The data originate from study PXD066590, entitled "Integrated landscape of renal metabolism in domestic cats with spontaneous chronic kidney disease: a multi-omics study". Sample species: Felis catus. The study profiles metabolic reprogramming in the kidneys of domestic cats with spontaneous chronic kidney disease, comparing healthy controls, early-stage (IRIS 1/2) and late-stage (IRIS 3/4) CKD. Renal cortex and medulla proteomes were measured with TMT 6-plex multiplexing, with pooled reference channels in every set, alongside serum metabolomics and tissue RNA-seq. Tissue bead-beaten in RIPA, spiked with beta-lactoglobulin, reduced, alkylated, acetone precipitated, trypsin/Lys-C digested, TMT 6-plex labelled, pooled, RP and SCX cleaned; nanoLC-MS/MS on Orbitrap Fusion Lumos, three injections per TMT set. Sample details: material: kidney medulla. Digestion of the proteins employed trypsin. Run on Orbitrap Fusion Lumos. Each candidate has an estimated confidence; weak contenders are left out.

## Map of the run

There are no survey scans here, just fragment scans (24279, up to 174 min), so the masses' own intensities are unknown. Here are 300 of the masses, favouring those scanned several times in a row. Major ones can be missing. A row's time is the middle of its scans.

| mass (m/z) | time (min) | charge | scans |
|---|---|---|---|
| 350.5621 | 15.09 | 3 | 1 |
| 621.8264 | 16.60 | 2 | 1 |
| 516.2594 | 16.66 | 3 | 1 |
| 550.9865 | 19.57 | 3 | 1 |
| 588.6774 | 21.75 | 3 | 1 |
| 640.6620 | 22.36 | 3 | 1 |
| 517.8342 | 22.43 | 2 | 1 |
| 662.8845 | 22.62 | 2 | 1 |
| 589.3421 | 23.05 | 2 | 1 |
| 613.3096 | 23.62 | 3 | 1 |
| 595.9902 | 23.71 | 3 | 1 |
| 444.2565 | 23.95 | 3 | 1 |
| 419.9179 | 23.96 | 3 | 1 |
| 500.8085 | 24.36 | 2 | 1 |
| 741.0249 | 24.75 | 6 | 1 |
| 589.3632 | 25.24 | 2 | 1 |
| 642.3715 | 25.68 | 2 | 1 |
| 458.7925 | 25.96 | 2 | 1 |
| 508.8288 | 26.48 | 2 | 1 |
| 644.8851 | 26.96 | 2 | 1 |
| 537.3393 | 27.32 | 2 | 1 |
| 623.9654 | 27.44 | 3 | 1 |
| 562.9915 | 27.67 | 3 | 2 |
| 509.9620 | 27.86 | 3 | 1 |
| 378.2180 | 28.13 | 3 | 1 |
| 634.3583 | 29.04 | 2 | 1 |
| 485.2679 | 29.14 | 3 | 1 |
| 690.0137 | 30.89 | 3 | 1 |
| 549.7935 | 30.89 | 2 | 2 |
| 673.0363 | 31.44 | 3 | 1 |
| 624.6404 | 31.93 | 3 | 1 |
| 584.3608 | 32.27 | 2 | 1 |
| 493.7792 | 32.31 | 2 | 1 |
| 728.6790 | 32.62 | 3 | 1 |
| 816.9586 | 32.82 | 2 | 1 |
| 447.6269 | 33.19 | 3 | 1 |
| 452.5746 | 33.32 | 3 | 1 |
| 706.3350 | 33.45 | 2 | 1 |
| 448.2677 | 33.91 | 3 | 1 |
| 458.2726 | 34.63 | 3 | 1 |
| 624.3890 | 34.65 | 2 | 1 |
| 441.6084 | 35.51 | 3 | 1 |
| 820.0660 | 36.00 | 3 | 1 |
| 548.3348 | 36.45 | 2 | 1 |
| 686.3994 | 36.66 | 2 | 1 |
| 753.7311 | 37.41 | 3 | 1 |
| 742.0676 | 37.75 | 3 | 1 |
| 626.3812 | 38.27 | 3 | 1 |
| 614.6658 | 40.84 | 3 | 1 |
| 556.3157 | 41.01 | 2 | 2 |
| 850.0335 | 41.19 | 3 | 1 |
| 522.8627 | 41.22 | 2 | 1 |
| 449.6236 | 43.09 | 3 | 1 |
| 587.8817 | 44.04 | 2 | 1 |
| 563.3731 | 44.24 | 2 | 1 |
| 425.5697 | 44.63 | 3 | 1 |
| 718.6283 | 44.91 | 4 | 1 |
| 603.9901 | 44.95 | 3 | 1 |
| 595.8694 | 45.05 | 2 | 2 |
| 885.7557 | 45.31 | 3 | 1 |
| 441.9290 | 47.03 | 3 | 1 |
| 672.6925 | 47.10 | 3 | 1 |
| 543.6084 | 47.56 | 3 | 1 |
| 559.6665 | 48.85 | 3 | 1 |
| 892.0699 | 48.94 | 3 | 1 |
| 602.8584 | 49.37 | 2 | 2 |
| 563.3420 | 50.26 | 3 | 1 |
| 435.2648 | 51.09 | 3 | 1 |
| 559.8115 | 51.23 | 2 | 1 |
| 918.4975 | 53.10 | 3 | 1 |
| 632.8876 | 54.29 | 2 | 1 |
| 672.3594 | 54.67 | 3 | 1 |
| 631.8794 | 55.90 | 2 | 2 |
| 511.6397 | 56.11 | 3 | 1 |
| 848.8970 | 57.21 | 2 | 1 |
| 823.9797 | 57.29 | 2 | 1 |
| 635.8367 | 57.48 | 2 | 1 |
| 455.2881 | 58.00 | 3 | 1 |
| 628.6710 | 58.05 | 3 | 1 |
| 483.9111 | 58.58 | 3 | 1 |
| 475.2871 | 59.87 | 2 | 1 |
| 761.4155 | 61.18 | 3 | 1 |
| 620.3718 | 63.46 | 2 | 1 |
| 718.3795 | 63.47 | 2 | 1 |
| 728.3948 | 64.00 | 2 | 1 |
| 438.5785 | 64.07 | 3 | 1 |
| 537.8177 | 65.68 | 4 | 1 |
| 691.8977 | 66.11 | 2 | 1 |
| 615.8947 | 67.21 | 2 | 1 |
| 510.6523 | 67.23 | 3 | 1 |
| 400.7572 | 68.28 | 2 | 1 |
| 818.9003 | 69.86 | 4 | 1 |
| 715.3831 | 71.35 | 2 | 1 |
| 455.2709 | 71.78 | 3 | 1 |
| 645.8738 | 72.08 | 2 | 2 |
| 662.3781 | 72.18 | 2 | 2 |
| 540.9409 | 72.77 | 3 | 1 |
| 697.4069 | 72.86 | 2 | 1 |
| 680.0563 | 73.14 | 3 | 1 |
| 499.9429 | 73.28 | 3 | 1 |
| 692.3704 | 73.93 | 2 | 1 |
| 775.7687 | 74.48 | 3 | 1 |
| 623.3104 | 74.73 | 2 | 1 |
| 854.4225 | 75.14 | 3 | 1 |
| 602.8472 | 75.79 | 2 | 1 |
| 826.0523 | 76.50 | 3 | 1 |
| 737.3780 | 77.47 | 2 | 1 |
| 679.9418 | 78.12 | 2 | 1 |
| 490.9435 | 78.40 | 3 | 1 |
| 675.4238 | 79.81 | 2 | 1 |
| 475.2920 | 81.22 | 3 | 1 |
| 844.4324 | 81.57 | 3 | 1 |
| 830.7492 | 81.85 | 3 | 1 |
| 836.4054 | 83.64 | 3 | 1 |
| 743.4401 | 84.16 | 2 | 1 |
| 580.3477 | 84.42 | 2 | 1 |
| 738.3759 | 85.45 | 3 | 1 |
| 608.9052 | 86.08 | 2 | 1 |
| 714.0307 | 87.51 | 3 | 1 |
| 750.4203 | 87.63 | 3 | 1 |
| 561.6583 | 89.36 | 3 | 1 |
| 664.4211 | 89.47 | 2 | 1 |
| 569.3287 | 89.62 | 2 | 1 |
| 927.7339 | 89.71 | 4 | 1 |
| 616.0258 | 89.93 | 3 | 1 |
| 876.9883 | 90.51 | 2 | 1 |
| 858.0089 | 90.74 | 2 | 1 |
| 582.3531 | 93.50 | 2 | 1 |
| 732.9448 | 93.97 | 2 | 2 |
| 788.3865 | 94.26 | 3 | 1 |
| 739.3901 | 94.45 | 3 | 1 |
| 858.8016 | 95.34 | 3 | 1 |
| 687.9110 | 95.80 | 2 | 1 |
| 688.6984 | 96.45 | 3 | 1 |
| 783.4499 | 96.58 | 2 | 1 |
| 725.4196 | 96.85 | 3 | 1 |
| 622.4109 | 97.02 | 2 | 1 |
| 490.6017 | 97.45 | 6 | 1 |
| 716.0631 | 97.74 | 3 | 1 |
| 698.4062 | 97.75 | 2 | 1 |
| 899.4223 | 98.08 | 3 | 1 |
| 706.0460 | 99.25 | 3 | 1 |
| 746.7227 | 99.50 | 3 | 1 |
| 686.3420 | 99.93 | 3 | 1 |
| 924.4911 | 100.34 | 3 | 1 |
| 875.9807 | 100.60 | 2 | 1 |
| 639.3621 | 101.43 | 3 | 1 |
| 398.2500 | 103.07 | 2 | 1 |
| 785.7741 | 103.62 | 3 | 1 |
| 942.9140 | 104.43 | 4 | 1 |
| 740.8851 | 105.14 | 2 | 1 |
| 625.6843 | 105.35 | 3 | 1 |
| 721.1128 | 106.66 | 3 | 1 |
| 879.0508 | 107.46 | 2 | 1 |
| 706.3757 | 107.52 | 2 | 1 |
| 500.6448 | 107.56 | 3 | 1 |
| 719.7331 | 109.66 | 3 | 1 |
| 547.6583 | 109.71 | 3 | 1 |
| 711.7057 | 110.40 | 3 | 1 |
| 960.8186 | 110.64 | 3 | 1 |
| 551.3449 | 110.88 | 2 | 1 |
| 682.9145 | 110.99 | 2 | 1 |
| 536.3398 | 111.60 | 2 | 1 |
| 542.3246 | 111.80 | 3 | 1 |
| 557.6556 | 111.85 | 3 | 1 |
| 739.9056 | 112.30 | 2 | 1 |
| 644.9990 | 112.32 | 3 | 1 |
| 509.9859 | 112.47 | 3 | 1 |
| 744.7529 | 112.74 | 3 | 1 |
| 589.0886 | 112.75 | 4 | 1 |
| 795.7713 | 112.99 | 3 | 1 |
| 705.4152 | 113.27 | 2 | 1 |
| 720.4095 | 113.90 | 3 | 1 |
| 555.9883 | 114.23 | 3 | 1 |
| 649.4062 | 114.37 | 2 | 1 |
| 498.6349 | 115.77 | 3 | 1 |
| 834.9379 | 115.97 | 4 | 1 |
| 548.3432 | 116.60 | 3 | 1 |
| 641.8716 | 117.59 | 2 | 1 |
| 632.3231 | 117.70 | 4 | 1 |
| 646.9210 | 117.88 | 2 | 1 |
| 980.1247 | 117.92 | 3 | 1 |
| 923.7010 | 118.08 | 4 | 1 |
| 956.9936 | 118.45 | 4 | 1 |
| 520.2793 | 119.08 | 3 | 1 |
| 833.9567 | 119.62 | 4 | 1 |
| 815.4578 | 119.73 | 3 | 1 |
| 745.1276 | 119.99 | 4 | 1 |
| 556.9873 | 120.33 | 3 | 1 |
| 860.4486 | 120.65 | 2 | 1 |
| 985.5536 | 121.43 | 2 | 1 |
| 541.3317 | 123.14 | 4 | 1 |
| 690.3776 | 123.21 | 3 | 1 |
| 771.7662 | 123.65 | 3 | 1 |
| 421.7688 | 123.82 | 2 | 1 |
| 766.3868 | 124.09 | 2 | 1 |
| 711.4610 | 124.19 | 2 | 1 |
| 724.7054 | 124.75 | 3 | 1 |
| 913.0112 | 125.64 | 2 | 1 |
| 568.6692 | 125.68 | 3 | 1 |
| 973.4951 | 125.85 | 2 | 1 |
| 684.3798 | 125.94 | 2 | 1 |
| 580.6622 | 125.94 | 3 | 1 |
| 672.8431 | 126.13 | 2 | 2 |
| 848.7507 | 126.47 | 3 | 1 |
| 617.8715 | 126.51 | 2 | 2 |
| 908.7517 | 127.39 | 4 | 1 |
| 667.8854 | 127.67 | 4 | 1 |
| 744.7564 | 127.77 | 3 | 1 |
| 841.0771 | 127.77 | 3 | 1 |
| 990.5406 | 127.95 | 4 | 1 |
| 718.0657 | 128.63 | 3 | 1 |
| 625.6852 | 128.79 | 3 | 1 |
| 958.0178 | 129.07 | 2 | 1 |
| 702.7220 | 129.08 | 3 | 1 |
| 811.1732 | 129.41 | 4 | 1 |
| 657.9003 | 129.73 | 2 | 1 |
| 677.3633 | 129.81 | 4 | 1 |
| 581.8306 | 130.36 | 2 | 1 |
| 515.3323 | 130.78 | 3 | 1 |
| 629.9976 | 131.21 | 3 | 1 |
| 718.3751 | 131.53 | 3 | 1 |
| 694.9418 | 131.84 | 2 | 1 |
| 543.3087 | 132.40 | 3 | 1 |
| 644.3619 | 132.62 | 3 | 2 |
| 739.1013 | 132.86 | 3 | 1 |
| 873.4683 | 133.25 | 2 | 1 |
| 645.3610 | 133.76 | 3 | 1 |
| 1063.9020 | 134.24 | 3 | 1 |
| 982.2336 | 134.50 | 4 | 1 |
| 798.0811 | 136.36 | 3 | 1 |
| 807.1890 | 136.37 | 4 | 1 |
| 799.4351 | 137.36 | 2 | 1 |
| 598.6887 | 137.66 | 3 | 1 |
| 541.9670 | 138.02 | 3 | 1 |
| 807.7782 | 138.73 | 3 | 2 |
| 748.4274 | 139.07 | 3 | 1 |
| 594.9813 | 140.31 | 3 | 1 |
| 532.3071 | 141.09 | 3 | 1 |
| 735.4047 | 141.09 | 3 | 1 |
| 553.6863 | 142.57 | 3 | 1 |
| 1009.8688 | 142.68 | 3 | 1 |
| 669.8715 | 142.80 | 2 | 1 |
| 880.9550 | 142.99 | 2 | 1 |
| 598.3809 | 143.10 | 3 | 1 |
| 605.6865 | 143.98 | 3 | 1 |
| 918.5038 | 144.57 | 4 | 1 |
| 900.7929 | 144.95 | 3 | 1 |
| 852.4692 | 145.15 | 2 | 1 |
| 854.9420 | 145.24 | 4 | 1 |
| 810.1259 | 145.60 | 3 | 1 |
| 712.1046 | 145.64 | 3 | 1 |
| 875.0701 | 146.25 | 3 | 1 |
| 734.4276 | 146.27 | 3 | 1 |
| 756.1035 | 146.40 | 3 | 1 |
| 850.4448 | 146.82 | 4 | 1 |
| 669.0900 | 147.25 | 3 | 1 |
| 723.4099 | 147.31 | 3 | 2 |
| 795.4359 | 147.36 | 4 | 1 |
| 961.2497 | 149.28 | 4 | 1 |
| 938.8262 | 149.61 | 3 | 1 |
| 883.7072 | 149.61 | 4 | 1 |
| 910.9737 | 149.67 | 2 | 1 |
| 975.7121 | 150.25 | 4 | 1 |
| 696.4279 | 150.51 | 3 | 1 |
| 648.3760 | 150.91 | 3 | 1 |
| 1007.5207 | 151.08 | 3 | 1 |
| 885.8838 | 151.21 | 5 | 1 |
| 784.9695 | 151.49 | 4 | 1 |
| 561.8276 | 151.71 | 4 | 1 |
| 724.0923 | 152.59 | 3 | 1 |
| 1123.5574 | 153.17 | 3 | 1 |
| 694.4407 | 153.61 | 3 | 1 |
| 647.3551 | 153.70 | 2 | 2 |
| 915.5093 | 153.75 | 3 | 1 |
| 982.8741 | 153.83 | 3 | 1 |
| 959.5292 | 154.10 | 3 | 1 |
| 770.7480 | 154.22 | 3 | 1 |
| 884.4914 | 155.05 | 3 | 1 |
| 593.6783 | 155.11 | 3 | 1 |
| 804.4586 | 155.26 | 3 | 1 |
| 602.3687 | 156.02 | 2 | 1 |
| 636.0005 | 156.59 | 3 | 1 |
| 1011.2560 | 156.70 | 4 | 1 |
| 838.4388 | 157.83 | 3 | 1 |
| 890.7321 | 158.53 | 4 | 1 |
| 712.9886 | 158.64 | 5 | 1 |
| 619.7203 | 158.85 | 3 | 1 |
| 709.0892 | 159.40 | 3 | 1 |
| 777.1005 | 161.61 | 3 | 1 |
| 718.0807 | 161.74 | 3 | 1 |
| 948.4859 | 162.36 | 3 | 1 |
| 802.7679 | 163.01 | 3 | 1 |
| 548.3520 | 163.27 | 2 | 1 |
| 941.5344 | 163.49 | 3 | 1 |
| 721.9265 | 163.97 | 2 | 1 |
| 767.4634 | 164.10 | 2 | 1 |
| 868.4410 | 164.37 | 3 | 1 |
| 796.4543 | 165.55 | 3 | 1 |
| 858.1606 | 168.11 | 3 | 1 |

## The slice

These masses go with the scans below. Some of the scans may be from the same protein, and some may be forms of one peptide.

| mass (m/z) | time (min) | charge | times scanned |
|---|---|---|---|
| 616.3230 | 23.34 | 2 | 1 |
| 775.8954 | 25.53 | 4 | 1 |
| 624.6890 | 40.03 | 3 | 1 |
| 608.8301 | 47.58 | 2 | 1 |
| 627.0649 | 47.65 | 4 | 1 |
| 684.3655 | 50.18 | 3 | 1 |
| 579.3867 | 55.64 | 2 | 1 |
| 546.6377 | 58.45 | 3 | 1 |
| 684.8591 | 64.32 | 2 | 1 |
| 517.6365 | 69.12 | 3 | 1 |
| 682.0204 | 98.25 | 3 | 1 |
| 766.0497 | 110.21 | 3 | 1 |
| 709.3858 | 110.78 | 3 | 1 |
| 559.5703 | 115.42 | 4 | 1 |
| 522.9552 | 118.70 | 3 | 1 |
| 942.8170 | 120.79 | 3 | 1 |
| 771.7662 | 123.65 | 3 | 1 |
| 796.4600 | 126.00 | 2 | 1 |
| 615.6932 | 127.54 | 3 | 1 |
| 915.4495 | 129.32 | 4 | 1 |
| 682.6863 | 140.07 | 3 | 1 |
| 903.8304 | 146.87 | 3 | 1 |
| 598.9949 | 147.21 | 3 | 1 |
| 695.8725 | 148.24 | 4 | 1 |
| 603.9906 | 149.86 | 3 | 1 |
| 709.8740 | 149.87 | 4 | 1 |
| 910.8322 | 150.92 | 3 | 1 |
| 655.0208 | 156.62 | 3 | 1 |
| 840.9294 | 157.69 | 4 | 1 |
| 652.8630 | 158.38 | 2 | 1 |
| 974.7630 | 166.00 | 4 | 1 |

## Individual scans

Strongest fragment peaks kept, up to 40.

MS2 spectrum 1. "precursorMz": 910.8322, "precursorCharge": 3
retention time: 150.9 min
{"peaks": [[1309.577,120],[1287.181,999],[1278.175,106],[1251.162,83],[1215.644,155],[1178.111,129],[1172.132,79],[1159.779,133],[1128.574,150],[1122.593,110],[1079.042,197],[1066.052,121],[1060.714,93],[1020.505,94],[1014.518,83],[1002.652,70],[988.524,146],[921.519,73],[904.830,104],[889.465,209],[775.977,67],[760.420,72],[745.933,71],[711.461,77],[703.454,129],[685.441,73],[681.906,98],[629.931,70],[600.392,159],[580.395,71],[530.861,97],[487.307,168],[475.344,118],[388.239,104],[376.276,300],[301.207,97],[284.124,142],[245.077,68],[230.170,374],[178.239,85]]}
Top hit: [+229.1629]-ASVLC[+57.0215]EMC[+57.0215]EYVVK[+229.1629]EVVK[+229.1629]
ID confidence: 0.99
Annotation: 376.28 (y1), 475.34 (y2), 703.45 (y4), 1060.71 (y5), 530.86 (y5++), 1159.78 (y6), 580.40 (y6++), 629.93 (y7++), 711.46 (y8++), 775.98 (y9++), 921.52 (y11++), 1066.05 (y13++), 1122.59 (y14++), 1172.13 (y15++), 1215.64 (y16++), 301.21 (b1), 388.24 (b2), 487.31 (b3), 600.39 (b4), 760.42 (b5), 889.47 (b6), 1020.51 (b7), 1309.58 (b9), 1014.52 (b13++), 1079.04 (b14++), 1128.57 (b15++), 1178.11 (b16++), 685.44 (y4-H2O), 904.83 (precursor-H2O+++), 230.17 (cleaved tag)

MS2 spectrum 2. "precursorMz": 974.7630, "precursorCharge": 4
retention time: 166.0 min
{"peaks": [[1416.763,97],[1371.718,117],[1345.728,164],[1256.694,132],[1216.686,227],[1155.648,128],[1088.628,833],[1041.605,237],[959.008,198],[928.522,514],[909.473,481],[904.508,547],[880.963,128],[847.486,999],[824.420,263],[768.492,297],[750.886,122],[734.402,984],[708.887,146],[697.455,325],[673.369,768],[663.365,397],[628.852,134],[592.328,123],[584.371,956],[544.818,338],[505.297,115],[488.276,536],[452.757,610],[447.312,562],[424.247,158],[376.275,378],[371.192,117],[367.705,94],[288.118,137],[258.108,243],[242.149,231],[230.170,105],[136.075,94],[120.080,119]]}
Top hit: [+229.1629]-FQSAAIGALQEASEAYLVGLFEDTNLC[+57.0215]AIHAK[+229.1629]
ID confidence: 0.99
Annotation: 376.28 (y1), 447.31 (y2), 584.37 (y3), 697.46 (y4), 768.49 (y5), 928.52 (y6), 1041.61 (y7), 1155.65 (y8), 1256.69 (y9), 628.85 (y9++), 1371.72 (y10), 750.89 (y11++), 824.42 (y12++), 880.96 (y13++), 909.47 (y14++), 959.01 (y15++), 505.30 (b2), 592.33 (b3), 663.37 (b4), 734.40 (b5), 847.49 (b6), 904.51 (b7), 1088.63 (b9), 1216.69 (b10), 1345.73 (b11), 1416.76 (b12), 242.15 (int(LQ)), 258.11 (int(QE)), 288.12 (int(EAS)), 371.19 (int(LQE)), 120.08 (immonium F), 136.08 (immonium Y), 230.17 (cleaved tag)

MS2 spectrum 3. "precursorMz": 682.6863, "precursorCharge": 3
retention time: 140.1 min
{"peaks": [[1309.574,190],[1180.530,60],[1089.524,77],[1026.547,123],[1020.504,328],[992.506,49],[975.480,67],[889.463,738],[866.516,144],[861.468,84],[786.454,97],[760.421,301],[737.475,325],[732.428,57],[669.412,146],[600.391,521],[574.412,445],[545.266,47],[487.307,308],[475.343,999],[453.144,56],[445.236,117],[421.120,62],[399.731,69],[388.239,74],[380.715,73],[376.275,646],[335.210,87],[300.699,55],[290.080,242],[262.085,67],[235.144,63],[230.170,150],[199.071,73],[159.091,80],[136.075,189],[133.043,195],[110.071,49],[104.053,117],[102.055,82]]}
Relative to scan 1, this peptide measures about 684.44 Da lighter. Shared peaks include scan 1's b3, b4, b5, b6, b7, b9, y1 and y2.
Top hit: [+229.1629]-ASVLC[+57.0215]EMC[+57.0215]EYVVK[+229.1629]
ID confidence: 0.99
Annotation: 376.28 (y1), 475.34 (y2), 574.41 (y3), 737.48 (y4), 866.52 (y5), 1026.55 (y6), 388.24 (b2), 487.31 (b3), 600.39 (b4), 760.42 (b5), 889.46 (b6), 1020.50 (b7), 1180.53 (b8), 1309.57 (b9), 732.43 (a5), 861.47 (a6), 992.51 (a7), 262.09 (int(C[+57.0215]E-CO)), 290.08 (int(C[+57.0215]E)), 421.12 (int(C[+57.0215]EM)), 453.14 (int(C[+57.0215]EY)), 102.06 (immonium E), 104.05 (immonium M), 133.04 (immonium C(cam)), 136.08 (immonium Y), 230.17 (cleaved tag)

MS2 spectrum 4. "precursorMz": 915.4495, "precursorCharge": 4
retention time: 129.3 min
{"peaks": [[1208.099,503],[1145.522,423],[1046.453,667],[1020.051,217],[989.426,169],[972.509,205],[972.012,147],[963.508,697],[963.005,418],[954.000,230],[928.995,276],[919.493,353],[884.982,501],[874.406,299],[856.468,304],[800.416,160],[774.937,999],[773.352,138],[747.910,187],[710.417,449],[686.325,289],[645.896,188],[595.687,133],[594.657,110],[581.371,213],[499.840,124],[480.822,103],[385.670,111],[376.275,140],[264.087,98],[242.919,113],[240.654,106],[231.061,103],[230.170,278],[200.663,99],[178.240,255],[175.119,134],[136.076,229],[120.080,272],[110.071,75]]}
Top hit: [+229.1629]-AIK[+229.1629]QVYEEEYGSSLEDDVVGDTSGYYQR
ID confidence: 0.99
Annotation: 175.12 (y1), 686.33 (y5), 773.35 (y6), 874.41 (y7), 989.43 (y8), 1046.45 (y9), 1145.52 (y10), 499.84 (b5++), 581.37 (b6++), 645.90 (b7++), 710.42 (b8++), 774.94 (b9++), 856.47 (b10++), 884.98 (b11++), 972.01 (b13++), 1208.10 (b17++), 919.49 (b12-H2O++), 963.01 (b13-H2O++), 231.06 (int(DD)), 136.08 (immonium Y), 230.17 (cleaved tag), 963.51 (b13-H2O++ isotope), 972.51 (b13++ isotope)

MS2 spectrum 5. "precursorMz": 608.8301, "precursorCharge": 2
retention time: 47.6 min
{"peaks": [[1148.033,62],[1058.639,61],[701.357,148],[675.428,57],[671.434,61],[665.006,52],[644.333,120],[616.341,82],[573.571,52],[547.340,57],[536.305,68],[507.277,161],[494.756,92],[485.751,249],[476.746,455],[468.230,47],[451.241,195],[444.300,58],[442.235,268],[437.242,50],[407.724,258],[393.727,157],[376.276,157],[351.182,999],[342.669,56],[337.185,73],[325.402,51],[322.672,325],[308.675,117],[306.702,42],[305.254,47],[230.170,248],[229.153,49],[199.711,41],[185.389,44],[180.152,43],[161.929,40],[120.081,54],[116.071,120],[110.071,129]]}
Top hit: [+229.1629]-YNHGLSSLP
ID confidence: 0.99
Annotation: 116.07 (y1), 229.15 (y2), 507.28 (b2), 644.33 (b3), 701.36 (b4), 351.18 (b4++), 407.72 (b5++), 451.24 (b6++), 494.76 (b7++), 342.67 (b4-NH3++), 442.24 (b6-H2O++), 485.75 (b7-H2O++), 616.34 (a3), 110.07 (immonium H), 230.17 (cleaved tag)

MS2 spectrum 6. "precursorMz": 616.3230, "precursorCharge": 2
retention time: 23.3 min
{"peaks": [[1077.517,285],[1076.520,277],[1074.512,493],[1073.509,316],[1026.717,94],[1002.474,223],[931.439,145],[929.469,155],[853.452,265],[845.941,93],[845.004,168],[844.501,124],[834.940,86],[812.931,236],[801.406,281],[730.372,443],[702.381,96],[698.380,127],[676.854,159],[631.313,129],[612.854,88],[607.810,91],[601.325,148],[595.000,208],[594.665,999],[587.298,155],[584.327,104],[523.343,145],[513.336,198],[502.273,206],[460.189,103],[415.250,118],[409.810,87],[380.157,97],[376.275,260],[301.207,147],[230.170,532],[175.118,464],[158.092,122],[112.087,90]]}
Top hit: [+229.1629]-ANWEAQQR
ID confidence: 0.99
Annotation: 175.12 (y1), 502.27 (y4), 631.31 (y5), 931.44 (y7), 301.21 (b1), 415.25 (b2), 601.33 (b3), 730.37 (b4), 801.41 (b5), 929.47 (b6), 158.09 (y1-NH3), 702.38 (a4), 607.81 (precursor-NH3++), 112.09 (immonium R-NH3), 230.17 (cleaved tag)

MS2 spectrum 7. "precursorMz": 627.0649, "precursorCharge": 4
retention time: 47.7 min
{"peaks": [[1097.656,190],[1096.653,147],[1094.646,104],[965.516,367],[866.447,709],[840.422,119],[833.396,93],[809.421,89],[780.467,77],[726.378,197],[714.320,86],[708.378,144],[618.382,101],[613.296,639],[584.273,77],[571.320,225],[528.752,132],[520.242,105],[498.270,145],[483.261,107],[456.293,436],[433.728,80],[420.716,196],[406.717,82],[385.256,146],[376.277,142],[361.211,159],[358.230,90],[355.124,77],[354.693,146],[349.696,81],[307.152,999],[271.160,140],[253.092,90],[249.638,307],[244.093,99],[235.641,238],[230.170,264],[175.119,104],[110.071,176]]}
Top hit: [+229.1629]-MHDLNTDQENLVGTHDAPIR
ID confidence: 0.99
Annotation: 175.12 (y1), 385.26 (y3), 456.29 (y4), 571.32 (y5), 708.38 (y6), 354.69 (y6++), 809.42 (y7), 866.45 (y8), 433.73 (y8++), 965.52 (y9), 483.26 (y9++), 361.21 (b1), 498.27 (b2), 249.64 (b2++), 613.30 (b3), 307.15 (b3++), 726.38 (b4), 840.42 (b5), 420.72 (b5++), 528.75 (b7++), 714.32 (b10++), 520.24 (b7-NH3++), 584.27 (b8-NH3++), 244.09 (int(DQ)), 253.09 (int(HD)), 110.07 (immonium H), 230.17 (cleaved tag)

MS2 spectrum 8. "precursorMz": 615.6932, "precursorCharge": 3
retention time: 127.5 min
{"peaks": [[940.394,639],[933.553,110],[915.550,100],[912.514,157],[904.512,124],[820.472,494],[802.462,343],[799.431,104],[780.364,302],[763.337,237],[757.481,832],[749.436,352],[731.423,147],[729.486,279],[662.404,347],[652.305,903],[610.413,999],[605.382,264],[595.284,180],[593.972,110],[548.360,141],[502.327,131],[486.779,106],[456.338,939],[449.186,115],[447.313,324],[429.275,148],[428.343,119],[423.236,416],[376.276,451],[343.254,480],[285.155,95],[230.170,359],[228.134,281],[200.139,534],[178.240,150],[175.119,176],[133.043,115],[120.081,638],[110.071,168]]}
Top hit: NLTSVGLNLIASGGTAK[+229.1629]
ID confidence: 0.99
Annotation: 376.28 (y1), 447.31 (y2), 548.36 (y3), 605.38 (y4), 662.40 (y5), 749.44 (y6), 820.47 (y7), 933.55 (y8), 228.13 (b2), 799.43 (b8), 912.51 (b9), 731.42 (y6-H2O), 802.46 (y7-H2O), 915.55 (y8-H2O), 200.14 (a2), 285.16 (int(GLN)), 230.17 (cleaved tag)

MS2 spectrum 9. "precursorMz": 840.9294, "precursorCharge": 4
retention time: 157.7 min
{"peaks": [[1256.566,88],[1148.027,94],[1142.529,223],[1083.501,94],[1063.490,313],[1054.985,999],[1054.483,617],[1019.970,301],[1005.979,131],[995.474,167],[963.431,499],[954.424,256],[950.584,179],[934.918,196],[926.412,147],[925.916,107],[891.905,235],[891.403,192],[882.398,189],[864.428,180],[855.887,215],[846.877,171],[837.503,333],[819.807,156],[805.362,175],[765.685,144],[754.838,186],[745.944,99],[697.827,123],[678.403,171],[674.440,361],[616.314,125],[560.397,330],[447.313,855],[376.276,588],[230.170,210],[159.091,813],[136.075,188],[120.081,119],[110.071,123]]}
Top hit: [+229.1629]-AEADTFMFGGHDTTASGLSWVLYNLAK[+229.1629]
ID confidence: 0.99
Annotation: 376.28 (y1), 447.31 (y2), 560.40 (y3), 674.44 (y4), 837.50 (y5), 950.58 (y6), 616.31 (b4), 864.43 (b6), 995.47 (b7), 1142.53 (b8), 754.84 (b12++), 805.36 (b13++), 855.89 (b14++), 891.40 (b15++), 934.92 (b16++), 963.43 (b17++), 1019.97 (b18++), 1063.49 (b19++), 846.88 (b14-H2O++), 882.40 (b15-H2O++), 925.92 (b16-H2O++), 954.42 (b17-H2O++), 1054.48 (b19-H2O++), 110.07 (immonium H), 120.08 (immonium F), 136.08 (immonium Y), 159.09 (immonium W), 230.17 (cleaved tag), 891.91 (b15++ isotope), 926.41 (b16-H2O++ isotope), 1054.99 (b19-H2O++ isotope)

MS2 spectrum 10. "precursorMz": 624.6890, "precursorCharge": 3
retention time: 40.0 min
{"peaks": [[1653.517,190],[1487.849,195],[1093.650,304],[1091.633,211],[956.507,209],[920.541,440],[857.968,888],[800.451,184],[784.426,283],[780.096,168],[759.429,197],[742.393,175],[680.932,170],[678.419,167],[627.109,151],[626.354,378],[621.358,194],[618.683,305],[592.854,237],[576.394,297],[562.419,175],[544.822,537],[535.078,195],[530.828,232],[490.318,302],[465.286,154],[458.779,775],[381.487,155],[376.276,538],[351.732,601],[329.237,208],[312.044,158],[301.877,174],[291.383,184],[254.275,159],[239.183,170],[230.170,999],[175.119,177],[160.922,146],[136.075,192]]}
Top hit: [+229.1629]-K[+229.1629]DVDTAYMNK[+229.1629]
ID confidence: 0.99
Annotation: 376.28 (y1), 490.32 (y2), 621.36 (y3), 784.43 (y4), 956.51 (y6), 351.73 (b2++), 458.78 (b4++), 544.82 (b6++), 626.35 (b7++), 618.68 (precursor-H2O+++), 136.08 (immonium Y), 230.17 (cleaved tag)

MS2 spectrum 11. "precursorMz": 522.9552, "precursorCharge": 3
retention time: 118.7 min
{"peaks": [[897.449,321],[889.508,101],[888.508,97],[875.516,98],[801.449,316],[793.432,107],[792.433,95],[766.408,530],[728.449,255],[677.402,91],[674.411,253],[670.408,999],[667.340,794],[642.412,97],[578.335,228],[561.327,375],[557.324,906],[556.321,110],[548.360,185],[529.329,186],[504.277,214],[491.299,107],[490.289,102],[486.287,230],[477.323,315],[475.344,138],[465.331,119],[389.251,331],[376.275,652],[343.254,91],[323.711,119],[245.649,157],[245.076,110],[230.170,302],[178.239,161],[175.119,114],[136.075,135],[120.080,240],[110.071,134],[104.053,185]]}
Top hit: [+229.1629]-GAAGALMVYDITR
ID confidence: 0.99
Annotation: 175.12 (y1), 389.25 (y3), 504.28 (y4), 667.34 (y5), 766.41 (y6), 897.45 (y7), 486.29 (b4), 557.32 (b5), 670.41 (b6), 801.45 (b7), 529.33 (a5), 642.41 (a6), 104.05 (immonium M), 136.08 (immonium Y), 230.17 (cleaved tag)

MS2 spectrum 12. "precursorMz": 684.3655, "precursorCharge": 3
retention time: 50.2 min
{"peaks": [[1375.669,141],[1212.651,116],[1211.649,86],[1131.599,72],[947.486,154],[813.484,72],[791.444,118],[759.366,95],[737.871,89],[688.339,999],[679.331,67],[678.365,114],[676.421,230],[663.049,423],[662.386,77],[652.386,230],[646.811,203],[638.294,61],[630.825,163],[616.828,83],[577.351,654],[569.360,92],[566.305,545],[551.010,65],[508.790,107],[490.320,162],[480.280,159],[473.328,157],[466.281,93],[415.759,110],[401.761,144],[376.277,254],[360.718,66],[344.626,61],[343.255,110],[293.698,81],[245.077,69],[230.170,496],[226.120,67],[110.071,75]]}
Top hit: [+229.1629]-RISPFEGDEDVSNK[+229.1629]
ID confidence: 0.99
Annotation: 376.28 (y1), 490.32 (y2), 577.35 (y3), 676.42 (y4), 791.44 (y5), 293.70 (b3++), 415.76 (b5++), 480.28 (b6++), 508.79 (b7++), 1131.60 (b8), 566.31 (b8++), 630.83 (b9++), 1375.67 (b10), 688.34 (b10++), 737.87 (b11++), 569.36 (b3-NH3), 813.48 (b5-NH3), 679.33 (b10-H2O++), 678.37 (precursor-H2O+++), 245.08 (int(DE)), 230.17 (cleaved tag)

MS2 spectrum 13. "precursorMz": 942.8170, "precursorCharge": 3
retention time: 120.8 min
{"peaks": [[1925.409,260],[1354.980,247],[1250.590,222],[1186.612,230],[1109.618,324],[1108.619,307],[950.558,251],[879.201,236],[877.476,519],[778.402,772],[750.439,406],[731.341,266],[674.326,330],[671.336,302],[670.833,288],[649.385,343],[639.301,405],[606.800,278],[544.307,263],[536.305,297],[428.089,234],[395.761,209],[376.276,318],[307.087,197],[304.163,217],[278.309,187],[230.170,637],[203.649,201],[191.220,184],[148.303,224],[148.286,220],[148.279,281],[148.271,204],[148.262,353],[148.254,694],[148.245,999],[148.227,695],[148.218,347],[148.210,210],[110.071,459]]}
Top hit: [+229.1629]-AYWQVHM[+15.9949]DQVDVGTSLTLC[+57.0215]K[+229.1629] at M+1
ID confidence: 0.90
Annotation: 376.28 (y1), 536.31 (y2), 649.39 (y3), 750.44 (y4), 950.56 (y6), 1108.62 (y8), 778.40 (b4), 877.48 (b5), 110.07 (immonium H), 230.17 (cleaved tag), 1109.62 (y8 isotope)

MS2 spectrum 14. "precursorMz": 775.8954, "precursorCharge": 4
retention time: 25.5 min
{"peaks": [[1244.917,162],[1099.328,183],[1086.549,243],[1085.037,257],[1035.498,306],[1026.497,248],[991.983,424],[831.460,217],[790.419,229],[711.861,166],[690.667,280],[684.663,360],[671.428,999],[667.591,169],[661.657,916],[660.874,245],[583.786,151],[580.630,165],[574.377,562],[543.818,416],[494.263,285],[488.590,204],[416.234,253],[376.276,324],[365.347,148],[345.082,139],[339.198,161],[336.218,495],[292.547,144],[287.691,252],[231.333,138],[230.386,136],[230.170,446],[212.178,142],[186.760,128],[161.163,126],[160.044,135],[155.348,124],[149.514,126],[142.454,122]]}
Top hit: [+229.1629]-ADQQGK[+229.1629]PHC[+57.0215]VC[+57.0215]QDSVTC[+57.0215]PPTK[+229.1629]
ID confidence: 0.99
Annotation: 376.28 (y1), 574.38 (y3), 287.69 (y3++), 671.43 (y4), 336.22 (y4++), 831.46 (y5), 416.23 (b2), 543.82 (b6++), 660.87 (b8++), 494.26 (b9+++), 790.42 (b10++), 580.63 (b11+++), 991.98 (b13++), 661.66 (b13+++), 1035.50 (b14++), 690.67 (b14+++), 1085.04 (b15++), 1026.50 (b14-H2O++), 230.17 (cleaved tag)

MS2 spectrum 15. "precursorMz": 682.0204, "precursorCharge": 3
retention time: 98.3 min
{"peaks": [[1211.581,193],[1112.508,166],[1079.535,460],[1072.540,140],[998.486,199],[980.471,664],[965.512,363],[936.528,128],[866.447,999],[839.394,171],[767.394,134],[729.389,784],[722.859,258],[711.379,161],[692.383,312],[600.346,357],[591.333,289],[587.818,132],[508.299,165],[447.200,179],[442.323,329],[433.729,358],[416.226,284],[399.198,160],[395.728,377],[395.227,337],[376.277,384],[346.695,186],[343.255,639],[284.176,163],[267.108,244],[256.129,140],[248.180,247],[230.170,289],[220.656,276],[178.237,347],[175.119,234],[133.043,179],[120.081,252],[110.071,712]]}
Top hit: [+229.1629]-DVFTC[+57.0215]QVVHEALPGSR
ID confidence: 0.99
Annotation: 175.12 (y1), 416.23 (y4), 600.35 (y6), 729.39 (y7), 866.45 (y8), 433.73 (y8++), 965.51 (y9), 591.33 (b3), 692.38 (b4), 980.47 (b6), 1079.54 (b7), 722.86 (b10++), 399.20 (y4-NH3), 711.38 (y7-H2O), 587.82 (y11-H2O++), 267.11 (int(HE)), 110.07 (immonium H), 120.08 (immonium F), 133.04 (immonium C(cam)), 230.17 (cleaved tag)

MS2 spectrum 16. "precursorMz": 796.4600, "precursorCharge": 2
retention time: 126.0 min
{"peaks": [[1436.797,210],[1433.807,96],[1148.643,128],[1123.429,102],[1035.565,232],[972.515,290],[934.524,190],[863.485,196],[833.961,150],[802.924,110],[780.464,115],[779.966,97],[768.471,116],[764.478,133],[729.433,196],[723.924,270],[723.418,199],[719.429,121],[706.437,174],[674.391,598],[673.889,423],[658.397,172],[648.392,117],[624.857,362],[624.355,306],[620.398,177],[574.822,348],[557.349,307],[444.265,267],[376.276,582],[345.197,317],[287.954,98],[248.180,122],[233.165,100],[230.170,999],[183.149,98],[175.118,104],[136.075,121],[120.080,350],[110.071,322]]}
Top hit: [+229.1629]-DVITAAGDMLK[+229.1629]
ID confidence: 0.99
Annotation: 376.28 (y1), 620.40 (y3), 863.49 (y6), 934.52 (y7), 1035.57 (y8), 1148.64 (y9), 574.82 (y9++), 345.20 (b1), 444.27 (b2), 557.35 (b3), 658.40 (b4), 729.43 (b5), 972.52 (b8), 230.17 (cleaved tag)

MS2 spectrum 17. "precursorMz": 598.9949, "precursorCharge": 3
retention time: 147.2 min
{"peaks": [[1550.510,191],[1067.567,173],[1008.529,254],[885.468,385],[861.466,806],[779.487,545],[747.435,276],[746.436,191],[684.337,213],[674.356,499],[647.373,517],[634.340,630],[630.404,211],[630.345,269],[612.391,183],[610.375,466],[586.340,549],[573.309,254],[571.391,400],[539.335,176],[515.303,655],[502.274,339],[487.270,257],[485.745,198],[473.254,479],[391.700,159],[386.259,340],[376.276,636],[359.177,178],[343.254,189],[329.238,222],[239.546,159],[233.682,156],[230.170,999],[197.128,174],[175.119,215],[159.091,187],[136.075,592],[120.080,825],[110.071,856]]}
Top hit: [+229.1629]-VNFGVDFLTAVNNR
ID confidence: 0.99
Annotation: 175.12 (y1), 502.27 (y4), 573.31 (y5), 674.36 (y6), 329.24 (b1), 647.37 (b4), 746.44 (b5), 861.47 (b6), 1008.53 (b7), 630.35 (b4-NH3), 120.08 (immonium F), 230.17 (cleaved tag)

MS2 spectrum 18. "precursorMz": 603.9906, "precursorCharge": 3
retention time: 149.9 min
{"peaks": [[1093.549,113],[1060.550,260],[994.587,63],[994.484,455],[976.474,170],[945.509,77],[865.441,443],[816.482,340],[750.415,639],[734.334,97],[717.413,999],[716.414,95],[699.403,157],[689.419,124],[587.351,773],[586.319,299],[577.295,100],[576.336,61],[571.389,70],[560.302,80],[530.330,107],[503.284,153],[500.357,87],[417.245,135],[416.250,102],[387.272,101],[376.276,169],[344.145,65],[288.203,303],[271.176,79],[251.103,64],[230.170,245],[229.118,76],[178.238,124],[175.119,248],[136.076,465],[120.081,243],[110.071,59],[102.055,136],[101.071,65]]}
Top hit: [+229.1629]-WSTLVEDYGLELR
ID confidence: 0.99
Annotation: 175.12 (y1), 288.20 (y2), 417.25 (y3), 530.33 (y4), 587.35 (y5), 750.42 (y6), 865.44 (y7), 994.48 (y8), 1093.55 (y9), 416.25 (b1), 503.28 (b2), 717.41 (b4), 816.48 (b5), 1060.55 (b7), 271.18 (y2-NH3), 976.47 (y8-H2O), 586.32 (b3-H2O), 699.40 (b4-H2O), 576.34 (a3), 689.42 (a4), 229.12 (int(VE)), 344.15 (int(VED)), 102.06 (immonium E), 136.08 (immonium Y), 230.17 (cleaved tag)

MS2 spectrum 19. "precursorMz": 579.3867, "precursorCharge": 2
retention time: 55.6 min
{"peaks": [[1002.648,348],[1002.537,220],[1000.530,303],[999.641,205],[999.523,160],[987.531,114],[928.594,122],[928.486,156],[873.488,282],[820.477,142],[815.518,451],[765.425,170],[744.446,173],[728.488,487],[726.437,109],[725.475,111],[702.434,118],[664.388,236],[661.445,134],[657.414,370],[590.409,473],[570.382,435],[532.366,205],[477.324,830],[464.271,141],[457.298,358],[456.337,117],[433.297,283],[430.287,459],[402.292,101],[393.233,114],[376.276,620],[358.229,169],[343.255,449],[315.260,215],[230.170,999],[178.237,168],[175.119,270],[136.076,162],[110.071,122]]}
Top hit: [+229.1629]-LSPVVGK[+229.1629]
ID confidence: 0.98
Annotation: 376.28 (y1), 433.30 (y2), 532.37 (y3), 728.49 (y5), 815.52 (y6), 343.26 (b1), 430.29 (b2), 725.48 (b5), 315.26 (a1), 402.29 (a2), 570.38 (precursor-H2O++), 230.17 (cleaved tag)

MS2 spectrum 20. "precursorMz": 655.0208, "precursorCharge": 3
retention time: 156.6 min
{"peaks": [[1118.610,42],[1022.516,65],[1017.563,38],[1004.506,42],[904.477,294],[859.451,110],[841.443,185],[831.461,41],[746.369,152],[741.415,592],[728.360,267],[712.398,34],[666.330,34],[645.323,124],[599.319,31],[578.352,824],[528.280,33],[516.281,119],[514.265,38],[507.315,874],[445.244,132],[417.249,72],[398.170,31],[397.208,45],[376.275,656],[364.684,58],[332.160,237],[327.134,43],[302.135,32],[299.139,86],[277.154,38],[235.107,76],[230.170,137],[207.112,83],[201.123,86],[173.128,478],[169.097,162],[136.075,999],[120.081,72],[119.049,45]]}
Top hit: SIPAYLAETLYYAMK[+229.1629]
ID confidence: 0.99
Annotation: 376.28 (y1), 507.32 (y2), 578.35 (y3), 741.42 (y4), 904.48 (y5), 1017.56 (y6), 1118.61 (y7), 201.12 (b2), 514.27 (b5-H2O), 173.13 (a2), 169.10 (int(PA)), 207.11 (int(AY-CO)), 235.11 (int(AY)), 277.15 (int(YL)), 299.14 (int(YY-CO)), 302.14 (int(AET)), 327.13 (int(YY)), 332.16 (int(PAY)), 398.17 (int(YYA)), 445.24 (int(IPAY)), 516.28 (int(PAYLA)), 645.32 (int(PAYLAE)), 136.08 (immonium Y), 230.17 (cleaved tag)

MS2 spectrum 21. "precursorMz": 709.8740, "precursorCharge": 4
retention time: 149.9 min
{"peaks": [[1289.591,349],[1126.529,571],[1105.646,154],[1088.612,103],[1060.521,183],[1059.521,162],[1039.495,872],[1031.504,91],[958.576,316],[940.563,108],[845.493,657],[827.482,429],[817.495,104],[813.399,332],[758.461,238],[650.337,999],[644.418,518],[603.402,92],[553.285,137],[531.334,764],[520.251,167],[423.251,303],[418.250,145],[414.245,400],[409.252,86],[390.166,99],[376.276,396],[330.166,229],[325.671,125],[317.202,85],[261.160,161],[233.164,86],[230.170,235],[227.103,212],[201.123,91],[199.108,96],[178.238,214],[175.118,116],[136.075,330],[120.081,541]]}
Top hit: [+229.1629]-STLINSLFLTDLYSPEYPGPSHR
ID confidence: 0.99
Annotation: 175.12 (y1), 553.29 (y5), 650.34 (y6), 325.67 (y6++), 813.40 (y7), 1039.50 (y9), 520.25 (y9++), 1126.53 (y10), 1289.59 (y11), 317.20 (b1), 418.25 (b2), 531.33 (b3), 644.42 (b4), 758.46 (b5), 845.49 (b6), 958.58 (b7), 1105.65 (b8), 1031.50 (y18-NH3++), 827.48 (b6-H2O), 940.56 (b7-H2O), 1088.61 (b8-NH3), 817.50 (a6), 199.11 (int(PE-CO)), 201.12 (int(SL)), 227.10 (int(PE)), 233.16 (int(LF-CO)), 261.16 (int(LF)), 330.17 (int(LTD)), 390.17 (int(PEY)), 120.08 (immonium F), 136.08 (immonium Y), 230.17 (cleaved tag)

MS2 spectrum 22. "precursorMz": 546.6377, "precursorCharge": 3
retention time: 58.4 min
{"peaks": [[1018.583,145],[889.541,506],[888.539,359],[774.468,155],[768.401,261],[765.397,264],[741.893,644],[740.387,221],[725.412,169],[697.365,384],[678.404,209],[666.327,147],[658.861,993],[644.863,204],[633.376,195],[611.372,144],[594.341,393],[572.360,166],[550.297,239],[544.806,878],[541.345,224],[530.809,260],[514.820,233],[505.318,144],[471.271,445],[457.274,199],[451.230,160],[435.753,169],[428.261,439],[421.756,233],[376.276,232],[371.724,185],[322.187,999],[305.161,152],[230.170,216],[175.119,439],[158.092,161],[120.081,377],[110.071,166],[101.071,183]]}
Top hit: [+229.1629]-LRENQAFVEFR
ID confidence: 0.99
Annotation: 175.12 (y1), 322.19 (y2), 451.23 (y3), 550.30 (y4), 697.37 (y5), 768.40 (y6), 371.72 (b4++), 435.75 (b5++), 471.27 (b6++), 544.81 (b7++), 594.34 (b8++), 658.86 (b9++), 158.09 (y1-NH3), 305.16 (y2-NH3), 611.37 (b3-NH3), 725.41 (b4-NH3), 101.07 (immonium Q), 120.08 (immonium F), 230.17 (cleaved tag)

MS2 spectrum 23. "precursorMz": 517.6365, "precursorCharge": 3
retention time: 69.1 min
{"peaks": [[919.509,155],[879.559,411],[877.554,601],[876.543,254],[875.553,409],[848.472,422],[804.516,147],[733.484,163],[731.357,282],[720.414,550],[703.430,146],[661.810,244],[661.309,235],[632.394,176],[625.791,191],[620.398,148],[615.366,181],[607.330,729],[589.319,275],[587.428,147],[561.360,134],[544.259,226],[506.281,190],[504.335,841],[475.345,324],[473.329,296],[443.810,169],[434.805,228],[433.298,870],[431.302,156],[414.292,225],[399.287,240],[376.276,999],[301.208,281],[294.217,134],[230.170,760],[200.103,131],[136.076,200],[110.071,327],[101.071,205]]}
Top hit: [+229.1629]-FETLQAQAGK[+229.1629]
ID confidence: 0.99
Annotation: 376.28 (y1), 433.30 (y2), 504.34 (y3), 632.39 (y4), 703.43 (y5), 506.28 (b2), 607.33 (b3), 720.41 (b4), 848.47 (b5), 919.51 (b6), 615.37 (y4-NH3), 589.32 (b3-H2O), 200.10 (int(QA)), 101.07 (immonium Q), 230.17 (cleaved tag)

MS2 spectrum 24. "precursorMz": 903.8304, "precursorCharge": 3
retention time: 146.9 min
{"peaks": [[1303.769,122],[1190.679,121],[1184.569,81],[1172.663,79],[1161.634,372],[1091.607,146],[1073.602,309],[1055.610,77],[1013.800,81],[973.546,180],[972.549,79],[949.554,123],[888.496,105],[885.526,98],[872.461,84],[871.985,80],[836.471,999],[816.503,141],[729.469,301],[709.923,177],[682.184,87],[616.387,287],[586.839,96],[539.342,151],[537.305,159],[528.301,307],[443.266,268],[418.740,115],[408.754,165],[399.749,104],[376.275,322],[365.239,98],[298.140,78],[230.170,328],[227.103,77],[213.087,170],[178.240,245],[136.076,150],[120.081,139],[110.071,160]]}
Top hit: [+229.1629]-SLSVLSSSTVIMNPDIPEAYK[+229.1629]
ID confidence: 0.99
Annotation: 376.28 (y1), 539.34 (y2), 836.47 (y5), 418.74 (y5++), 949.55 (y6), 1161.63 (y8), 616.39 (b4), 729.47 (b5), 816.50 (b6), 1091.61 (b9), 1190.68 (b10), 1303.77 (b11), 885.53 (b7-H2O), 972.55 (b8-H2O), 1073.60 (b9-H2O), 1172.66 (b10-H2O), 213.09 (int(PD)), 227.10 (int(PE)), 298.14 (int(PEA)), 136.08 (immonium Y), 230.17 (cleaved tag)

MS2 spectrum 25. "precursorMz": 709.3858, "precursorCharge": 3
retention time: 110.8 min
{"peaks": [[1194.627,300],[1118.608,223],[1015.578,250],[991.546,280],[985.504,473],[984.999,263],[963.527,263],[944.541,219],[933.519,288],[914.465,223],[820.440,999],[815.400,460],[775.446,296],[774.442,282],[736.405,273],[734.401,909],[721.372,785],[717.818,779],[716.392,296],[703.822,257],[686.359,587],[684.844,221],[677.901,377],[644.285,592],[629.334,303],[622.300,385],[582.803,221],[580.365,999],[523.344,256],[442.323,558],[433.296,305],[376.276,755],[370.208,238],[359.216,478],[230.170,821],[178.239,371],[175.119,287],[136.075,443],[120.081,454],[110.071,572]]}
Top hit: [+229.1629]-YDNVVIGAGFSGHGFK[+229.1629]
ID confidence: 0.99
Annotation: 376.28 (y1), 523.34 (y2), 580.37 (y3), 359.22 (y4++), 774.44 (y5), 622.30 (b3), 721.37 (b4), 820.44 (b5), 933.52 (b6), 1118.61 (b9), 110.07 (immonium H), 120.08 (immonium F), 136.08 (immonium Y), 230.17 (cleaved tag)

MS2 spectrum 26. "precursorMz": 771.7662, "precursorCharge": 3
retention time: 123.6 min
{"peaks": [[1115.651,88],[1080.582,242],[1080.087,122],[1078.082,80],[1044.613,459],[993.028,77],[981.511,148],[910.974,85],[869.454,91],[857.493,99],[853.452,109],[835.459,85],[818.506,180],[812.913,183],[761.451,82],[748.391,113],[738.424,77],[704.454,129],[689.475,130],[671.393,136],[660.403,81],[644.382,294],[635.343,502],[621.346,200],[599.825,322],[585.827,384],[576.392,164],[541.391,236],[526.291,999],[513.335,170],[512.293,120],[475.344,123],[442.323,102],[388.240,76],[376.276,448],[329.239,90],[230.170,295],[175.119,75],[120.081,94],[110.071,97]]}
Top hit: [+229.1629]-VLVYNNTSIVQDEILAHR
ID confidence: 0.99
Annotation: 175.12 (y1), 738.42 (y6), 853.45 (y7), 981.51 (y8), 1080.58 (y9), 748.39 (y13++), 993.03 (y17++), 329.24 (b1), 442.32 (b2), 541.39 (b3), 704.45 (b4), 110.07 (immonium H), 230.17 (cleaved tag)

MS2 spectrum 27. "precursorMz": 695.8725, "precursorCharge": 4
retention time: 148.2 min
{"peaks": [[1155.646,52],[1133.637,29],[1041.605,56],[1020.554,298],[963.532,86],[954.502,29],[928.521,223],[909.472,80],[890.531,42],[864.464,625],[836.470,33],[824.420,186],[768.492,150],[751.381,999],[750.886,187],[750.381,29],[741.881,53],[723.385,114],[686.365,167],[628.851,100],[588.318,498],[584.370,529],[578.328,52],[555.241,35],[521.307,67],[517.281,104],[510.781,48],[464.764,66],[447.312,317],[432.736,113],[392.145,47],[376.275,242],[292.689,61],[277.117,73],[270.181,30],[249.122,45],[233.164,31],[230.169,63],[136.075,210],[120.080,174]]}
Against scan 2, this peptide measures about 1115.56 Da lighter. Shared peaks include that scan's y5, y6, y7, y8, y9++, y11++, y12++ and y14++.
Top hit: [+229.1629]-ASEAYLVGLFEDTNLC[+57.0215]AIHAK[+229.1629]
ID confidence: 0.99
Annotation: 376.28 (y1), 447.31 (y2), 584.37 (y3), 292.69 (y3++), 768.49 (y5), 928.52 (y6), 464.76 (y6++), 1041.61 (y7), 521.31 (y7++), 1155.65 (y8), 578.33 (y8++), 628.85 (y9++), 686.37 (y10++), 750.89 (y11++), 824.42 (y12++), 909.47 (y14++), 517.28 (b3), 588.32 (b4), 751.38 (b5), 864.46 (b6), 963.53 (b7), 1020.55 (b8), 1133.64 (b9), 741.88 (y11-H2O++), 723.39 (a5), 836.47 (a6), 249.12 (int(FE-CO)), 270.18 (int(LVG)), 277.12 (int(FE)), 392.15 (int(FED)), 120.08 (immonium F), 136.08 (immonium Y), 230.17 (cleaved tag)

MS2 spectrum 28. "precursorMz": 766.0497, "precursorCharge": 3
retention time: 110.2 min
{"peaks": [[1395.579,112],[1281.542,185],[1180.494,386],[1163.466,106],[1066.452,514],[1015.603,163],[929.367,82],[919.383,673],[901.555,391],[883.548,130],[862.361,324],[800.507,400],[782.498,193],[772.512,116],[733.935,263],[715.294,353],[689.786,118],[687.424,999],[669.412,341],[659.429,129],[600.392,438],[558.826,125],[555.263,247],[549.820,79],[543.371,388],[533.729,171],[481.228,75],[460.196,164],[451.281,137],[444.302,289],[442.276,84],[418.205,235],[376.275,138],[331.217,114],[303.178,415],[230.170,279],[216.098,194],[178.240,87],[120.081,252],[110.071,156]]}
Top hit: [+229.1629]-TIVGSITNTNFGFC[+57.0215]HDAGR
ID confidence: 0.99
Annotation: 303.18 (y3), 418.21 (y4), 555.26 (y5), 715.29 (y6), 862.36 (y7), 919.38 (y8), 460.20 (y8++), 1066.45 (y9), 533.73 (y9++), 1180.49 (y10), 1281.54 (y11), 1395.58 (y12), 331.22 (b1), 444.30 (b2), 543.37 (b3), 600.39 (b4), 687.42 (b5), 800.51 (b6), 901.56 (b7), 1015.60 (b8), 1163.47 (y10-NH3), 689.79 (y12-NH3++), 669.41 (b5-H2O), 782.50 (b6-H2O), 883.55 (b7-H2O), 659.43 (a5), 772.51 (a6), 216.10 (int(TN)), 110.07 (immonium H), 120.08 (immonium F), 230.17 (cleaved tag)

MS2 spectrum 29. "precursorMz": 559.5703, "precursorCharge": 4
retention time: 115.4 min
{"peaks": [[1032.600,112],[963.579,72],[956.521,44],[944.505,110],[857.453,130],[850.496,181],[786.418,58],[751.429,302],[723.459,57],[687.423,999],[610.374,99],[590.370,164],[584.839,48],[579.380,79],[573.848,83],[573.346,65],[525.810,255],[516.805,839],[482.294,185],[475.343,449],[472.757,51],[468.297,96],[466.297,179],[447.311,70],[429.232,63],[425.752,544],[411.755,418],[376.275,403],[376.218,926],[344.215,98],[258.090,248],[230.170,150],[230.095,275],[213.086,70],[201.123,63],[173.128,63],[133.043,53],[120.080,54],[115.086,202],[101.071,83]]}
Top hit: [+229.1629]-VHLGDVISIQPC[+57.0215]PDVK[+229.1629]
ID confidence: 0.99
Annotation: 376.28 (y1), 475.34 (y2), 590.37 (y3), 687.42 (y4), 344.22 (y4++), 944.51 (y6), 472.76 (y6++), 466.30 (b2), 579.38 (b3), 751.43 (b5), 376.22 (b5++), 850.50 (b6), 425.75 (b6++), 963.58 (b7), 482.29 (b7++), 525.81 (b8++), 573.35 (y3-NH3), 1032.60 (b8-H2O), 516.81 (b8-H2O++), 173.13 (int(IS-CO)), 201.12 (int(IS)), 213.09 (int(PD)), 230.10 (int(PC[+57.0215]-CO)), 258.09 (int(PC[+57.0215])), 101.07 (immonium Q), 133.04 (immonium C(cam)), 230.17 (cleaved tag)

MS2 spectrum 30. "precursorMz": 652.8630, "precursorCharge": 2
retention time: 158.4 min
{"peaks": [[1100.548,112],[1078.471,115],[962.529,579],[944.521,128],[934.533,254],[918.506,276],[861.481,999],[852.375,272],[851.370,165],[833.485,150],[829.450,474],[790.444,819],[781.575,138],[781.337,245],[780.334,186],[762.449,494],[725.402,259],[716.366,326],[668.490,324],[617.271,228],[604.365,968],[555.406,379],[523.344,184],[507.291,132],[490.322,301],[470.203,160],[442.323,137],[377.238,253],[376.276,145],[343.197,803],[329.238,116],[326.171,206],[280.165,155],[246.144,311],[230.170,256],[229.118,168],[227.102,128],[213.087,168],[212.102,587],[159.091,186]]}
Top hit: [+229.1629]-FLNWATPNL
ID confidence: 0.99
Annotation: 246.14 (y2), 343.20 (y3), 377.24 (b1), 490.32 (b2), 604.37 (b3), 790.44 (b4), 861.48 (b5), 962.53 (b6), 229.12 (y2-NH3), 326.17 (y3-NH3), 944.52 (b6-H2O), 762.45 (a4), 833.49 (a5), 934.53 (a6), 212.10 (int(PN)), 159.09 (immonium W), 230.17 (cleaved tag)

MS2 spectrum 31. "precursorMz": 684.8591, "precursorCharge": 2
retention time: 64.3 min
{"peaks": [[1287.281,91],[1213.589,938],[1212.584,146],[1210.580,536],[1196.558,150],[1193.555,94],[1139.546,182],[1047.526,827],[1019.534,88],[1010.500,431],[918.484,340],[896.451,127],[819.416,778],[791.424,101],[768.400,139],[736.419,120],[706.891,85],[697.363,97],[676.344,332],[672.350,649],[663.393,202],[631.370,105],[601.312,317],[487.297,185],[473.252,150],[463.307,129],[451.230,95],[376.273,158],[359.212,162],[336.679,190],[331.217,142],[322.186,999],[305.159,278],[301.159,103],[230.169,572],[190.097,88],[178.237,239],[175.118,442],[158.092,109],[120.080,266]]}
Compared with scan 22, the neutral mass is about 269.19 Da lighter. Shared peaks include that scan's y1, y2, y3, y5 and y6.
Top hit: [+229.1629]-ENQAFVEFR
ID confidence: 0.99
Annotation: 175.12 (y1), 322.19 (y2), 451.23 (y3), 697.36 (y5), 768.40 (y6), 896.45 (y7), 1010.50 (y8), 359.21 (b1), 473.25 (b2), 601.31 (b3), 672.35 (b4), 819.42 (b5), 918.48 (b6), 1047.53 (b7), 158.09 (y1-NH3), 305.16 (y2-NH3), 331.22 (a1), 791.42 (a5), 1019.53 (a7), 676.34 (precursor-NH3++), 120.08 (immonium F), 230.17 (cleaved tag)

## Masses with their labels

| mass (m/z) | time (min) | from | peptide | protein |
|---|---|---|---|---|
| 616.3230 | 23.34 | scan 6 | [+229.1629]-ANWEAQQR | SEPTIN7 |
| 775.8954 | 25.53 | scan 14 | [+229.1629]-ADQQGK[+229.1629]PHC[+57.0215]VC[+57.0215]QDSVTC[+57.0215]PPTK[+229.1629] | SPARCL1 |
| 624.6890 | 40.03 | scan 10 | [+229.1629]-K[+229.1629]DVDTAYMNK[+229.1629] | KRT7 (or a close relative) |
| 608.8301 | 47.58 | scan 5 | [+229.1629]-YNHGLSSLP | CHCHD10 |
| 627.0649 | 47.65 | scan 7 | [+229.1629]-MHDLNTDQENLVGTHDAPIR | BUB3 |
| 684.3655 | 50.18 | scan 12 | [+229.1629]-RISPFEGDEDVSNK[+229.1629] | SDC4 |
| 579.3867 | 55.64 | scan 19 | [+229.1629]-LSPVVGK[+229.1629] | PIPOX |
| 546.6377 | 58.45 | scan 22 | [+229.1629]-LRENQAFVEFR | NIPSNAP2 |
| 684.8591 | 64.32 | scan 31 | [+229.1629]-ENQAFVEFR | NIPSNAP2 |
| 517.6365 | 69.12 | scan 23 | [+229.1629]-FETLQAQAGK[+229.1629] | KRT7 (or a close relative) |
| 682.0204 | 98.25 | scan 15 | [+229.1629]-DVFTC[+57.0215]QVVHEALPGSR | IGHM |
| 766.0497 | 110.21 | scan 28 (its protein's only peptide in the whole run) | [+229.1629]-TIVGSITNTNFGFC[+57.0215]HDAGR | YPEL2 (rests on one peptide) |
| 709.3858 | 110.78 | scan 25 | [+229.1629]-YDNVVIGAGFSGHGFK[+229.1629] | PIPOX |
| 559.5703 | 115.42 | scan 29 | [+229.1629]-VHLGDVISIQPC[+57.0215]PDVK[+229.1629] | VCP |
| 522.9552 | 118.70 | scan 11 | [+229.1629]-GAAGALMVYDITR | Ras-related protein Rab-14 (A0ABI7X389) |
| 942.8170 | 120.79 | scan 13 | [+229.1629]-AYWQVHM[+15.9949]DQVDVGTSLTLC[+57.0215]K[+229.1629] at M+1 | Cathepsin D (A0ABI7W5T3) |
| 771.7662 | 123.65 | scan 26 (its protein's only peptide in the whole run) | [+229.1629]-VLVYNNTSIVQDEILAHR | POLR1C (rests on one peptide) |
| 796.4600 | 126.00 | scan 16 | [+229.1629]-DVITAAGDMLK[+229.1629] | PSAP |
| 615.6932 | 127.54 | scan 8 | NLTSVGLNLIASGGTAK[+229.1629] | ATIC |
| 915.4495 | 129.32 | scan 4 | [+229.1629]-AIK[+229.1629]QVYEEEYGSSLEDDVVGDTSGYYQR | ANXA5 |
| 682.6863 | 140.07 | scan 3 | [+229.1629]-ASVLC[+57.0215]EMC[+57.0215]EYVVK[+229.1629] | PSAP |
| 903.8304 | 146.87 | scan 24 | [+229.1629]-SLSVLSSSTVIMNPDIPEAYK[+229.1629] | RPA1 |
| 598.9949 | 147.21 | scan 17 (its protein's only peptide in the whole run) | [+229.1629]-VNFGVDFLTAVNNR | TBCE (rests on one peptide) |
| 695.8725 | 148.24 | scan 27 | [+229.1629]-ASEAYLVGLFEDTNLC[+57.0215]AIHAK[+229.1629] | a variant or close relative of Core Histone H2A/H2B/H3 domain-containing protein (A0ABI7YTW4) |
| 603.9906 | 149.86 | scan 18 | [+229.1629]-WSTLVEDYGLELR | PSMD12 |
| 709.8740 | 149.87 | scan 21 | [+229.1629]-STLINSLFLTDLYSPEYPGPSHR | SEPTIN7 |
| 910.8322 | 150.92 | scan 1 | [+229.1629]-ASVLC[+57.0215]EMC[+57.0215]EYVVK[+229.1629]EVVK[+229.1629] | PSAP |
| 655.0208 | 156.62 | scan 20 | SIPAYLAETLYYAMK[+229.1629] | ANXA5 |
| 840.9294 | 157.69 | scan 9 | [+229.1629]-AEADTFMFGGHDTTASGLSWVLYNLAK[+229.1629] | Docosahexaenoic acid omega-hydroxylase CYP4F3-like (A0ABI8AIV5) |
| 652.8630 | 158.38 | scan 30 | [+229.1629]-FLNWATPNL | SLC25A20 |
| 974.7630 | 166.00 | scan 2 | [+229.1629]-FQSAAIGALQEASEAYLVGLFEDTNLC[+57.0215]AIHAK[+229.1629] | a variant or close relative of Core Histone H2A/H2B/H3 domain-containing protein (A0ABI7YTW4) |

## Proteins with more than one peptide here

- Scans 1, 3 and 16: 3 peptides of Prosaposin (PSAP, A0ABI7YHN0). These scans cover residues 115-125 and 358-374 of its 571 residues.
- Scans 2 and 27: 2 peptides of Core Histone H2A/H2B/H3 domain-containing protein (A0ABI7YTW4) or of its close relatives.
- Scans 4 and 20: 2 peptides of Annexin (ANXA5, A0ABI7XV86). These scans cover residues 126-153 and 248-262 of its 323 residues.
- Scans 6 and 21: 2 peptides of Septin (SEPTIN7, A0ABI7WKN7). These scans cover residues 64-86 and 416-423 of its 444 residues.
- Scans 10 and 23: 2 peptides of Keratin, type II cytoskeletal 7 (KRT7, A0ABI8AL73). These scans cover residues 201-210 and 289-298 of its 470 residues.
- Scans 19 and 25: 2 peptides of FAD dependent oxidoreductase domain-containing protein (PIPOX, A0ABI8ALK1). These scans cover residues 339-361 of its 392 residues.
- Scans 22 and 31: 2 peptides of NIPSNAP domain-containing protein (NIPSNAP2, A0ABI7XNY6). These scans cover residues 144-154 of its 286 residues.